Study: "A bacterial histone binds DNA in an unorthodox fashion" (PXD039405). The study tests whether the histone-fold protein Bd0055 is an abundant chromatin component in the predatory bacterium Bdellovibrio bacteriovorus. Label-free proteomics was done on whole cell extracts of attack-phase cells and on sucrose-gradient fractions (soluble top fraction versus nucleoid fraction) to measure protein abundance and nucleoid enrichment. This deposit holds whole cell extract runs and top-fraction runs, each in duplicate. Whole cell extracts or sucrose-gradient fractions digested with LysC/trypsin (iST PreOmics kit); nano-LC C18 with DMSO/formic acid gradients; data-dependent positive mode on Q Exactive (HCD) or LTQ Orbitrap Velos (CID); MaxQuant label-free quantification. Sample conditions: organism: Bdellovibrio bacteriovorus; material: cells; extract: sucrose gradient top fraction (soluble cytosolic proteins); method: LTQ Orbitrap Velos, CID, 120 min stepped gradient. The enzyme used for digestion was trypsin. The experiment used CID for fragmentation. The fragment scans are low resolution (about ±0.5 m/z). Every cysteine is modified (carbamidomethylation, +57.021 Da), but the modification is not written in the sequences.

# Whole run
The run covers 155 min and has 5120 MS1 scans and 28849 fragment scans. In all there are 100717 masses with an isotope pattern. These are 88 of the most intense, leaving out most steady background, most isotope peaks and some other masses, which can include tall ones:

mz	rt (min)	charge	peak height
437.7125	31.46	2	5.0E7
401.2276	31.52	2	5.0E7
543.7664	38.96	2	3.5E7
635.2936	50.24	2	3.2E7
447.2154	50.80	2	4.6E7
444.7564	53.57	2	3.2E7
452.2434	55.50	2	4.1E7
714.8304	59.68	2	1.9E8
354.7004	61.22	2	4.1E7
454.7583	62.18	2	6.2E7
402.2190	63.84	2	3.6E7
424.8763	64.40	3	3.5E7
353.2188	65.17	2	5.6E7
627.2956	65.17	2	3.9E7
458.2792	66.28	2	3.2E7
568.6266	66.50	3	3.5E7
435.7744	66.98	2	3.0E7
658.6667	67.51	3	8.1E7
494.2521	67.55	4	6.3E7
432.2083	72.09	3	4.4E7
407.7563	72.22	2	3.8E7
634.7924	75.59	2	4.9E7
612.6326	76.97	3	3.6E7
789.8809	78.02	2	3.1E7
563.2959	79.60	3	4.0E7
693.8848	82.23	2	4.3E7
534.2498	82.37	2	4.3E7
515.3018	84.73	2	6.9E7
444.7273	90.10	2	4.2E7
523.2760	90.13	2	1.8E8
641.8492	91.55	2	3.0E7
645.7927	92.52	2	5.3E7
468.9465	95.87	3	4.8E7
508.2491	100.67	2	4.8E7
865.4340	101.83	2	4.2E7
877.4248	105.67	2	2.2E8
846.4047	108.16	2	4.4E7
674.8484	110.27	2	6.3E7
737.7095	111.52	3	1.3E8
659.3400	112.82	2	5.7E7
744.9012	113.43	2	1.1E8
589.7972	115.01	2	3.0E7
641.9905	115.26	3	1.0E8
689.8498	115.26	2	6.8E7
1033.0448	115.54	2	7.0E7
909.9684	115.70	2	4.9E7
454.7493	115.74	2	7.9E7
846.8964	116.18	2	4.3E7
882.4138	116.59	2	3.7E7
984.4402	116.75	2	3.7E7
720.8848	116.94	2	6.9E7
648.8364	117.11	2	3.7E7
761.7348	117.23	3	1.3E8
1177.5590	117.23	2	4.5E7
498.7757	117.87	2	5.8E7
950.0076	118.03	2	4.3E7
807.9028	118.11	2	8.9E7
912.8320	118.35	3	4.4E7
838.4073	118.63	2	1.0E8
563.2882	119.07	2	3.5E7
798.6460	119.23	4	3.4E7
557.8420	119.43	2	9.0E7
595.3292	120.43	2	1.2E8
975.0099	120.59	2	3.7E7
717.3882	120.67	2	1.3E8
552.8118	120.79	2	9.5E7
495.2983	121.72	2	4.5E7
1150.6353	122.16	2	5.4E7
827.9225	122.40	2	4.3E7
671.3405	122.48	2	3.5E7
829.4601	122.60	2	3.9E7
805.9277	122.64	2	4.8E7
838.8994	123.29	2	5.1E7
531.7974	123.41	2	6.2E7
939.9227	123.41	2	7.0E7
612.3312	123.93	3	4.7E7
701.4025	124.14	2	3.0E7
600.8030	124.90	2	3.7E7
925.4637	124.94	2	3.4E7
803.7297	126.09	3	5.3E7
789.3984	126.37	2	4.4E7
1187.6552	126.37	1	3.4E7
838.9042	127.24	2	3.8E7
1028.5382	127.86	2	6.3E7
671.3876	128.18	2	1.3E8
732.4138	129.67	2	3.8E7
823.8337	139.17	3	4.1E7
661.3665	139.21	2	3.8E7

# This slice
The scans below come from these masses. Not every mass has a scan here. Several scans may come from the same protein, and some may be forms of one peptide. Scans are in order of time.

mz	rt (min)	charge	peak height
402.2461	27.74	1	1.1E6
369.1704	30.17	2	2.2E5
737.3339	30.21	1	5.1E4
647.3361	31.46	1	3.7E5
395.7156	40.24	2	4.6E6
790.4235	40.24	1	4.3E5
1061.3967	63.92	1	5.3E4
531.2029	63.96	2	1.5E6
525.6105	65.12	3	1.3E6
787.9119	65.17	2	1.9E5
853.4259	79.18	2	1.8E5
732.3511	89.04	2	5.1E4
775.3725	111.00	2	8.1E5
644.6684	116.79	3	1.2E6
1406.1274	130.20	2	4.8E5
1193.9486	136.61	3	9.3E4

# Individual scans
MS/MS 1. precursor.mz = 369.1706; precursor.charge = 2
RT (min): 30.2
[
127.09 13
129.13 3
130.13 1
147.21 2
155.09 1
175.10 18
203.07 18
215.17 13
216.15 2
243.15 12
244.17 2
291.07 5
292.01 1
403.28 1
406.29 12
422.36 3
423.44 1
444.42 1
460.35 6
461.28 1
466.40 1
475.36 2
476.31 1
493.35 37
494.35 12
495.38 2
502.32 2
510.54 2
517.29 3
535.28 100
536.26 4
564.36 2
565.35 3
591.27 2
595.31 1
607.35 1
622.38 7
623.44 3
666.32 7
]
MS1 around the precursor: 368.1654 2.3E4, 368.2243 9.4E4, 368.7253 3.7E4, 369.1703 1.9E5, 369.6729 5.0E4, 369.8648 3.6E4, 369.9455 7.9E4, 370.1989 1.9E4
Rank 1: AMEAGMK
P(correct): 99%
Could also be: -
Protein: Small ribosomal subunit protein uS11 (rpsK, Q6MJ34)
Interpreted peaks:
* 129.13 = y1-H2O
* 147.21 = y1
* 175.10 = a2
* 203.07 = b2
* 406.29 = y4
* 460.35 = b5
* 461.28 = b5 isotope
* 517.29 = y5-H2O
* 535.28 = y5
* 536.26 = y5 isotope
* 591.27 = b6
* 666.32 = y6

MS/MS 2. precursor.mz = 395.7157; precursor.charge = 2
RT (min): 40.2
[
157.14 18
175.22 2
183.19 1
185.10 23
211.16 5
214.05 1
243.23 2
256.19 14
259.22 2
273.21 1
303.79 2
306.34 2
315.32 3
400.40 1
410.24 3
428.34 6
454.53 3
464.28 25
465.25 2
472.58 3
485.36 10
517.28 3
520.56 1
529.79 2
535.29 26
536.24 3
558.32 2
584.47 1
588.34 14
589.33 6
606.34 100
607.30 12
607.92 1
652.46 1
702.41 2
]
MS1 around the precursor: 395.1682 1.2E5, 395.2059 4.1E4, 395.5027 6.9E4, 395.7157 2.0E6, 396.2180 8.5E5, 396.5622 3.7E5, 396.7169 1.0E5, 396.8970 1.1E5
Rank 1: ALAATGMR
P(correct): 99%
Could also be: -
Protein: Small ribosomal subunit protein uS11 (rpsK, Q6MJ34)
Interpreted peaks:
* 157.14 = a2 or y1-H2O
* 185.10 = b2
* 256.19 = b3
* 259.22 = y5-H2O 2+
* 303.79 = y6 2+
* 410.24 = b5-H2O
* 428.34 = b5
* 464.28 = y4
* 465.25 = y4 isotope
* 485.36 = b6
* 517.28 = y5-H2O
* 535.29 = y5
* 536.24 = y5 isotope
* 588.34 = y6-H2O or a7
* 606.34 = y6
* 607.30 = y6 isotope

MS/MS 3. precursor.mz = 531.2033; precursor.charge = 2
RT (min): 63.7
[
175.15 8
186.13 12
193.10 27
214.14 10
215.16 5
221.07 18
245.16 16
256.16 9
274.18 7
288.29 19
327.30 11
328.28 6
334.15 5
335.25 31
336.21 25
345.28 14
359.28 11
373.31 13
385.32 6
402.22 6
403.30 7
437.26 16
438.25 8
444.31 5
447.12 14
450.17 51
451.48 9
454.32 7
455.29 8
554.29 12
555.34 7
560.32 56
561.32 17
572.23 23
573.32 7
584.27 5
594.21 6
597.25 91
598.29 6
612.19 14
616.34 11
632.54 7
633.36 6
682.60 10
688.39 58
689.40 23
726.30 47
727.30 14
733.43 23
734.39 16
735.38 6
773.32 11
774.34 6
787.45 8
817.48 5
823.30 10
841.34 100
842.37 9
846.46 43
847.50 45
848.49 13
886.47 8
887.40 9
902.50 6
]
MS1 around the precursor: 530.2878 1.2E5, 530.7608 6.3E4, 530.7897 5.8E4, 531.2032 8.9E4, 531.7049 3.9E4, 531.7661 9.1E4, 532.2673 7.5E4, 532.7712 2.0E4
Rank 1: GYDEFDCR
P(correct): 99%
Could also be: -
Protein: Putative hydrolase (Bd0978, Q6MP85)
Interpreted peaks:
* 175.15 = y1
* 193.10 = a2
* 221.07 = b2
* 335.25 = y2
* 447.12 = b4-H2O
* 450.17 = y3
* 584.27 = a5
* 594.21 = b5-H2O
* 597.25 = y4
* 598.29 = y4 isotope
* 612.19 = b5
* 726.30 = y5
* 823.30 = y6-H2O
* 841.34 = y6
* 842.37 = y6 isotope
* 887.40 = b7

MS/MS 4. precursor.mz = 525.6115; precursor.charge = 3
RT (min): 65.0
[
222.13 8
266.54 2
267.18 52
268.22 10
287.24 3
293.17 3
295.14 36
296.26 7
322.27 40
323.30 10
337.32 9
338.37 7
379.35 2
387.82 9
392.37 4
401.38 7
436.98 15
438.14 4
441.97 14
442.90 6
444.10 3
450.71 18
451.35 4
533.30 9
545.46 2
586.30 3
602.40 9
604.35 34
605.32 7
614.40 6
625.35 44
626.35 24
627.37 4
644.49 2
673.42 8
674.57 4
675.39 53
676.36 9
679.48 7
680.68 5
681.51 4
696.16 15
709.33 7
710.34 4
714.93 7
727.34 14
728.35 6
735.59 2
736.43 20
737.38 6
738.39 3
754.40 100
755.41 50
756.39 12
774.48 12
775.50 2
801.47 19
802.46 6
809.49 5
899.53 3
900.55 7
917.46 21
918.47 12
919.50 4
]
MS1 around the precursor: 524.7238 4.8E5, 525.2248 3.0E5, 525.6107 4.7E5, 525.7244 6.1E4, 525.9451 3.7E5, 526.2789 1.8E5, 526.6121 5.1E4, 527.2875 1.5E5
Rank 1: KGTPFAAQVAAEDAAK
P(correct): 99%
Could also be: -
Protein: Small ribosomal subunit protein uS11 (rpsK, Q6MJ34)
Interpreted peaks:
* 267.18 = y5 2+
* 287.24 = b3
* 337.32 = b7 2+
* 387.82 = y8 2+
* 401.38 = b8 2+
* 441.97 = b9-H2O 2+
* 450.71 = b9 2+
* 533.30 = y5
* 602.40 = b6
* 604.35 = y6
* 605.32 = y6 isotope
* 673.42 = b7
* 674.57 = b7 isotope
* 675.39 = y7
* 676.36 = y7 isotope
* 679.48 = b14 2+
* 774.48 = y8
* 775.50 = y8 isotope
* 801.47 = b8
* 802.46 = b8 isotope
* 900.55 = b9

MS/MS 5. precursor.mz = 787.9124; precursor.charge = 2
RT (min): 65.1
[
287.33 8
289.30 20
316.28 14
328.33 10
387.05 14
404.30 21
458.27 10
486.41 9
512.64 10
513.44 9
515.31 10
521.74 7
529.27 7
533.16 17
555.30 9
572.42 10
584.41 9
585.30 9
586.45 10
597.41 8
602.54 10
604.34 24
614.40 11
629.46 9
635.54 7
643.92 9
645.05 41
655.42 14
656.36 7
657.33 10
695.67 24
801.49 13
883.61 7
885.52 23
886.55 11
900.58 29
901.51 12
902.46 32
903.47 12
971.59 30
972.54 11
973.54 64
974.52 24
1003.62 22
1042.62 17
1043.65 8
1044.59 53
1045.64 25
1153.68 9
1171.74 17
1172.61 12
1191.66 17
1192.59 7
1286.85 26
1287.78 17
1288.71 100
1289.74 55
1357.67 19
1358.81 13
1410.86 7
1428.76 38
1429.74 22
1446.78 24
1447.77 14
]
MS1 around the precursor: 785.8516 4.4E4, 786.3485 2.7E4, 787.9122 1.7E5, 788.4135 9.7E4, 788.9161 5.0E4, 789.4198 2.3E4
Same neutral mass as scan 4, at another charge and at about the same time. Shared peaks include scan 4's b3, b8, b9, y5 and y6.
Rank 1: KGTPFAAQVAAEDAAK
P(correct): 99%
Could also be: -
Protein: Small ribosomal subunit protein uS11 (rpsK, Q6MJ34)
Interpreted peaks:
* 287.33 = b3
* 289.30 = y3
* 404.30 = y4
* 486.41 = b10 2+
* 515.31 = y5-H2O
* 521.74 = b11 2+
* 533.16 = y5
* 584.41 = b6-H2O
* 604.34 = y6
* 643.92 = b13 2+
* 645.05 = y13 2+
* 655.42 = b7-H2O
* 657.33 = y7-H2O
* 695.67 = y14 2+
* 801.49 = b8
* 883.61 = b9-NH3
* 885.52 = y9-NH3
* 886.55 = y9-NH3 isotope
* 900.58 = b9
* 901.51 = b9 isotope
* 902.46 = y9
* 903.47 = y9 isotope
* 971.59 = b10
* 972.54 = b10 isotope
* 973.54 = y10
* 974.52 = y10 isotope
* 1042.62 = b11
* 1043.65 = b11 isotope
* 1044.59 = y11
* 1045.64 = y11 isotope
* 1153.68 = b12-H2O
* 1171.74 = b12
* 1172.61 = b12 isotope
* 1191.66 = y12
* 1192.59 = y12 isotope
* 1288.71 = y13
* 1289.74 = y13 isotope
* 1357.67 = b14
* 1358.81 = b14 isotope
* 1410.86 = b15-H2O
* 1428.76 = b15
* 1446.78 = y15
* 1447.77 = y15 isotope

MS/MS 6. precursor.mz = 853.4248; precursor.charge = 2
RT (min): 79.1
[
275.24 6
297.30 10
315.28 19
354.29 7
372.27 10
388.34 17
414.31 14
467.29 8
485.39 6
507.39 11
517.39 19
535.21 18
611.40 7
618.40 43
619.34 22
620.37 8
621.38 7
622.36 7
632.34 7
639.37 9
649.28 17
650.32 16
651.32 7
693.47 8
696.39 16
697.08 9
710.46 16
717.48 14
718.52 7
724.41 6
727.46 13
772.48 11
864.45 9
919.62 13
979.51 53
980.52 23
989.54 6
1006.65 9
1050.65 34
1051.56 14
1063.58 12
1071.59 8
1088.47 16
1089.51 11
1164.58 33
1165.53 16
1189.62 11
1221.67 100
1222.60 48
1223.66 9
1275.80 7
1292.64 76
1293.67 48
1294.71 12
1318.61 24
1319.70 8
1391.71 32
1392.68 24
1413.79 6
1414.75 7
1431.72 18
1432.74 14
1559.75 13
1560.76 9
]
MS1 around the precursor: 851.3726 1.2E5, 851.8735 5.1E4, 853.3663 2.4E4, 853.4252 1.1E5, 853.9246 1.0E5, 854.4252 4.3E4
Rank 1: NSIVAGNADM(ox)VTEIQK
P(correct): 99%
Could also be: -
Protein: Inositol-1-monophosphatase (suhB, Q6MI40)
Interpreted peaks:
* 275.24 = y2
* 297.30 = b3-H2O
* 315.28 = b3
* 388.34 = y3
* 414.31 = b4
* 467.29 = b5-H2O
* 485.39 = b5
* 517.39 = y4
* 611.40 = y11 2+
* 618.40 = y5
* 619.34 = y5 isotope
* 639.37 = b7-NH3
* 696.39 = y13 2+
* 710.46 = b8-NH3
* 717.48 = y6
* 718.52 = y6 isotope
* 727.46 = b8
* 864.45 = y7
* 979.51 = y8
* 980.52 = y8 isotope
* 989.54 = b10
* 1050.65 = y9
* 1051.56 = y9 isotope
* 1071.59 = b11-NH3
* 1088.47 = b11
* 1089.51 = b11 isotope
* 1164.58 = y10
* 1165.53 = y10 isotope
* 1189.62 = b12
* 1221.67 = y11
* 1222.60 = y11 isotope
* 1292.64 = y12
* 1293.67 = y12 isotope
* 1318.61 = b13
* 1319.70 = b13 isotope
* 1391.71 = y13
* 1392.68 = y13 isotope
* 1413.79 = b14-H2O
* 1414.75 = b14-NH3
* 1431.72 = b14
* 1432.74 = b14 isotope
* 1559.75 = b15
* 1560.76 = b15 isotope

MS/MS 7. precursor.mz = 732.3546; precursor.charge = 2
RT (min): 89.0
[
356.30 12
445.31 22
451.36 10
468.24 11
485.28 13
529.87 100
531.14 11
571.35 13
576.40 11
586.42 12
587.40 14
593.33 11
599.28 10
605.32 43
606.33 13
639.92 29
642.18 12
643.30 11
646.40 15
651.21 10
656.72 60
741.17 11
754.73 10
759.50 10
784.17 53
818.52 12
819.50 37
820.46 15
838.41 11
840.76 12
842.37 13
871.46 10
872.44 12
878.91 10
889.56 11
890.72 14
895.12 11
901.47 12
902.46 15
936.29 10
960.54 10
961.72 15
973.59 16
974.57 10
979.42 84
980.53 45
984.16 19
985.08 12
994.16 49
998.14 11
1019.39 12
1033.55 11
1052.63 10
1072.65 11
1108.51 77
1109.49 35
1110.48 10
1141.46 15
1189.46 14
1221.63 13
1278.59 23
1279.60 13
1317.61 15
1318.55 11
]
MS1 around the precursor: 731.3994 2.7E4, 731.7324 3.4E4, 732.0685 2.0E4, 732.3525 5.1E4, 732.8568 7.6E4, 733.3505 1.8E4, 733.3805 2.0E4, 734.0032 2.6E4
Rank 1: NAGLECITCGIQK
P(correct): 99%
Could also be: -
Protein: Putative hydrolase (Bd0978, Q6MP85)
Interpreted peaks:
* 356.30 = b4
* 445.31 = y4
* 468.24 = b5-NH3
* 485.28 = b5
* 587.40 = y5-H2O
* 605.32 = y5
* 606.33 = y5 isotope
* 639.92 = y11 2+
* 819.50 = y7
* 820.46 = y7 isotope
* 842.37 = b8-NH3
* 979.42 = y8
* 980.53 = y8 isotope
* 1019.39 = b9
* 1108.51 = y9
* 1109.49 = y9 isotope
* 1189.46 = b11
* 1221.63 = y10
* 1278.59 = y11
* 1279.60 = y11 isotope
* 1317.61 = b12
* 1318.55 = b12 isotope

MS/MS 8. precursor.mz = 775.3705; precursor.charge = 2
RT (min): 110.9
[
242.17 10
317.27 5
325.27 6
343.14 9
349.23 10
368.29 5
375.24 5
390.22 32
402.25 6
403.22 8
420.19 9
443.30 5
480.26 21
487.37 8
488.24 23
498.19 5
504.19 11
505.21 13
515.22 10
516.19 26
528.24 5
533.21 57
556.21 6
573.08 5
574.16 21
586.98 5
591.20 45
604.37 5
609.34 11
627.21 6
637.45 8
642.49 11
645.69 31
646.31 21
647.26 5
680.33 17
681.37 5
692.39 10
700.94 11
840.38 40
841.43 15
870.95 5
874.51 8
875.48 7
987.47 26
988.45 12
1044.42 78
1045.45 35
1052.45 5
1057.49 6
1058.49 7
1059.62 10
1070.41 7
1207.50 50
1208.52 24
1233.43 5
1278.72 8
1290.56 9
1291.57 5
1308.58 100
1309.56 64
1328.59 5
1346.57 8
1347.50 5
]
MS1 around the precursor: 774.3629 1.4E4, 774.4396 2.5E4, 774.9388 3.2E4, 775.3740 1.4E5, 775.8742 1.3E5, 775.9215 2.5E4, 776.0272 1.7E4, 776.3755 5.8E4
Rank 1: IQTYGFCAEYLGK
P(correct): 99%
Could also be: -
Protein: Putative hydrolase (Bd0978, Q6MP85)
Interpreted peaks:
* 242.17 = b2
* 317.27 = y3
* 325.27 = b3-H2O
* 343.14 = b3
* 480.26 = y4
* 488.24 = b4-H2O
* 604.37 = y10 2+
* 609.34 = y5
* 680.33 = y6
* 681.37 = y6 isotope
* 692.39 = b6-H2O
* 840.38 = y7
* 841.43 = y7 isotope
* 987.47 = y8
* 988.45 = y8 isotope
* 1044.42 = y9
* 1045.45 = y9 isotope
* 1052.45 = b9-H2O
* 1070.41 = b9
* 1207.50 = y10
* 1208.52 = y10 isotope
* 1233.43 = b10
* 1290.56 = y11-H2O
* 1308.58 = y11
* 1309.56 = y11 isotope
* 1328.59 = b11-H2O
* 1346.57 = b11
* 1347.50 = b11 isotope

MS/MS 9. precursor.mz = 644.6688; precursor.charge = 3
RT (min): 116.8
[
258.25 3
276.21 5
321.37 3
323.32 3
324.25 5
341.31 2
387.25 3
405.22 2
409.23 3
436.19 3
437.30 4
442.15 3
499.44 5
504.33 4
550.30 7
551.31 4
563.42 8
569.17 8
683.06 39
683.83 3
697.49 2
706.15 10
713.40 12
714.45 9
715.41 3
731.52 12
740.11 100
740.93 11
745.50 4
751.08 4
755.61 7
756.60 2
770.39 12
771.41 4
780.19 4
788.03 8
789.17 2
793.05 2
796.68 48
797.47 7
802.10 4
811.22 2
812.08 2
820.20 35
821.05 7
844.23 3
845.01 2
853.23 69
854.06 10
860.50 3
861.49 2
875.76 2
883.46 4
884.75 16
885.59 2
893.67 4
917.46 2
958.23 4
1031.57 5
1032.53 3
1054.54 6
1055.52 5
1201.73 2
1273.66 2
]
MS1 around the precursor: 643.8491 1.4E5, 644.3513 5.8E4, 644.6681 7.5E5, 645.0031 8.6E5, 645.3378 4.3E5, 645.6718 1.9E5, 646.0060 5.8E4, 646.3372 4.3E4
Rank 1: QVLLNYFGNLEHVEEK
P(correct): 99%
Could also be: -
Protein: Inositol-1-monophosphatase (suhB, Q6MI40)
Interpreted peaks:
* 258.25 = y2-H2O
* 276.21 = y2
* 323.32 = b3-H2O
* 324.25 = b3-NH3
* 341.31 = b3
* 387.25 = y3-H2O
* 405.22 = y3
* 437.30 = b4-NH3
* 499.44 = y8 2+
* 504.33 = y4
* 550.30 = b5-H2O
* 683.06 = y11 2+
* 706.15 = b12-H2O 2+
* 713.40 = b6-H2O
* 731.52 = b6
* 740.11 = y12 2+
* 770.39 = y6
* 771.41 = y6 isotope
* 796.68 = y13 2+
* 820.20 = b14-H2O 2+
* 853.23 = y14 2+
* 860.50 = b7-H2O
* 883.46 = y7
* 884.75 = b15-H2O 2+
* 1031.57 = b9-H2O
* 1032.53 = b9-H2O isotope
* 1054.54 = y9
* 1055.52 = y9 isotope
* 1201.73 = y10

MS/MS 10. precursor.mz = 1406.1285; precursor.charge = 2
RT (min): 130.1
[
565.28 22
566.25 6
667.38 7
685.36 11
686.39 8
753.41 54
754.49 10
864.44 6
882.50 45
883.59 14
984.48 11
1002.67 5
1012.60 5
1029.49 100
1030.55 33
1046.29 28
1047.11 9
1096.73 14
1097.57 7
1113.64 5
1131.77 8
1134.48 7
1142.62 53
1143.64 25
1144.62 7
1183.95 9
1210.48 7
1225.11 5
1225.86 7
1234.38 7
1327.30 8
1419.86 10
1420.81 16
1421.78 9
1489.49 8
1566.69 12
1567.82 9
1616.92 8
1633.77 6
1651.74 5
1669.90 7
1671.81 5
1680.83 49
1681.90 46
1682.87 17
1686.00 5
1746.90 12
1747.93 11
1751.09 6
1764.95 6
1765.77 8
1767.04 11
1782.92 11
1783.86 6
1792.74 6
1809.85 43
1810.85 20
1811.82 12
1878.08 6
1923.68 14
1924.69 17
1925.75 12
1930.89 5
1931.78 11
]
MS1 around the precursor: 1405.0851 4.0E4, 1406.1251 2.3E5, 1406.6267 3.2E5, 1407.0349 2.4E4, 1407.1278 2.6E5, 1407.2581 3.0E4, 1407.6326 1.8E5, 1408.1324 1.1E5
Rank 1: TGWTSSTPALENM(ox)NYLFEGMFENR
P(correct): 99%
Could also be: -
Protein: Putative hydrolase (Bd0978, Q6MP85)
Interpreted peaks:
* 565.28 = y4
* 566.25 = y4 isotope
* 753.41 = y6
* 754.49 = y6 isotope
* 864.44 = y7-H2O
* 882.50 = y7
* 883.59 = y7 isotope
* 984.48 = b10-H2O
* 1002.67 = b10
* 1012.60 = y8-NH3
* 1029.49 = y8
* 1030.55 = y8 isotope
* 1046.29 = y17 2+
* 1096.73 = y18 2+
* 1113.64 = b11-H2O
* 1142.62 = y9
* 1143.64 = y9 isotope
* 1183.95 = y20 2+
* 1225.11 = y21-H2O 2+
* 1234.38 = y21 2+
* 1327.30 = y22 2+
* 1419.86 = y11
* 1566.69 = y12
* 1567.82 = y12 isotope
* 1651.74 = b15-H2O
* 1669.90 = b15
* 1680.83 = y13
* 1681.90 = y13 isotope
* 1764.95 = b16-H2O
* 1765.77 = b16-NH3
* 1782.92 = b16
* 1783.86 = b16 isotope
* 1792.74 = y14-NH3
* 1809.85 = y14
* 1810.85 = y14 isotope

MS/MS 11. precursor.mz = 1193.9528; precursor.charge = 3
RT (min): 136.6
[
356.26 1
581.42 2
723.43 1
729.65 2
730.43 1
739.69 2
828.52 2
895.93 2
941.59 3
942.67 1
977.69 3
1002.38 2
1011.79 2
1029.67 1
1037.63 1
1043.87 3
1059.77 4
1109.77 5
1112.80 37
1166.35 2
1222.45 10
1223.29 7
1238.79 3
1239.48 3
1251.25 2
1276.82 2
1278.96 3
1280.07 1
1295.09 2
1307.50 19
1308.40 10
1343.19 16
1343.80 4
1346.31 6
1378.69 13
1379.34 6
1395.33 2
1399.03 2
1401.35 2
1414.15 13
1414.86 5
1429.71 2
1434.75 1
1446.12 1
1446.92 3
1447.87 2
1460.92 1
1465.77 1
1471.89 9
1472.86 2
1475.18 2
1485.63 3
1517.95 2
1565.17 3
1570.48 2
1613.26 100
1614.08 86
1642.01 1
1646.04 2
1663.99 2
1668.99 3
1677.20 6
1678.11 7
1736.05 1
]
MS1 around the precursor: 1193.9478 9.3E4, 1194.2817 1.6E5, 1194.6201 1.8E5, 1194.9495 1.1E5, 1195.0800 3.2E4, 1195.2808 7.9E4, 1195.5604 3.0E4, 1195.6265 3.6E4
Rank 1: NIQPWDAAAGILLVEEAGGVVQTYRGEAYTPYK
P(correct): 90%
Could also be: -
Protein: Inositol-1-monophosphatase (suhB, Q6MI40)
Interpreted peaks:
* 1059.77 = y19 2+
* 1222.45 = y22 2+
* 1278.96 = y23 2+
* 1307.50 = y24 2+
* 1343.19 = y25 2+
* 1346.31 = b26-H2O 2+
* 1378.69 = y26 2+
* 1414.15 = y27 2+
* 1613.26 = y30 2+
* 1677.20 = y31 2+

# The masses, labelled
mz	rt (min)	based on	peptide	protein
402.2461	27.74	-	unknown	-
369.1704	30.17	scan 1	AMEAGMK	rpsK
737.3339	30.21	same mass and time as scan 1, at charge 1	AMEAGMK	rpsK
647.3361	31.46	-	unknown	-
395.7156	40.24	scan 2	ALAATGMR	rpsK
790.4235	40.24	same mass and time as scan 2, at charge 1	ALAATGMR	rpsK
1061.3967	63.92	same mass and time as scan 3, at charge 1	GYDEFDCR	Putative hydrolase (Q6MP85)
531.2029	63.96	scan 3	GYDEFDCR	Putative hydrolase (Q6MP85)
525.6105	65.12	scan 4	KGTPFAAQVAAEDAAK	rpsK
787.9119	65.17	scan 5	KGTPFAAQVAAEDAAK	rpsK
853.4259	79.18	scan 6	NSIVAGNADM(ox)VTEIQK	suhB
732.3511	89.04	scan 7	NAGLECITCGIQK	Putative hydrolase (Q6MP85)
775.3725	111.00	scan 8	IQTYGFCAEYLGK	Putative hydrolase (Q6MP85)
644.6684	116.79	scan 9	QVLLNYFGNLEHVEEK	suhB
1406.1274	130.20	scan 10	TGWTSSTPALENM(ox)NYLFEGMFENR	Putative hydrolase (Q6MP85)
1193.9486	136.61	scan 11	NIQPWDAAAGILLVEEAGGVVQTYRGEAYTPYK	suhB

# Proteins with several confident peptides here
- Scans 1, 2, 4 and 5: 3 peptides of Small ribosomal subunit protein uS11 (rpsK, Q6MJ34). These scans cover residues 58-73, 75-81 and 100-107 of its 130 residues.
- Scans 3, 7, 8 and 10: 4 peptides of Putative hydrolase (Bd0978, Q6MP85). These scans cover residues 23-30, 37-49, 98-110 and 158-181 of its 317 residues.
- Scans 6, 9 and 11: 3 peptides of Inositol-1-monophosphatase (suhB, Q6MI40). These scans cover residues 26-41 and 224-272 of its 283 residues.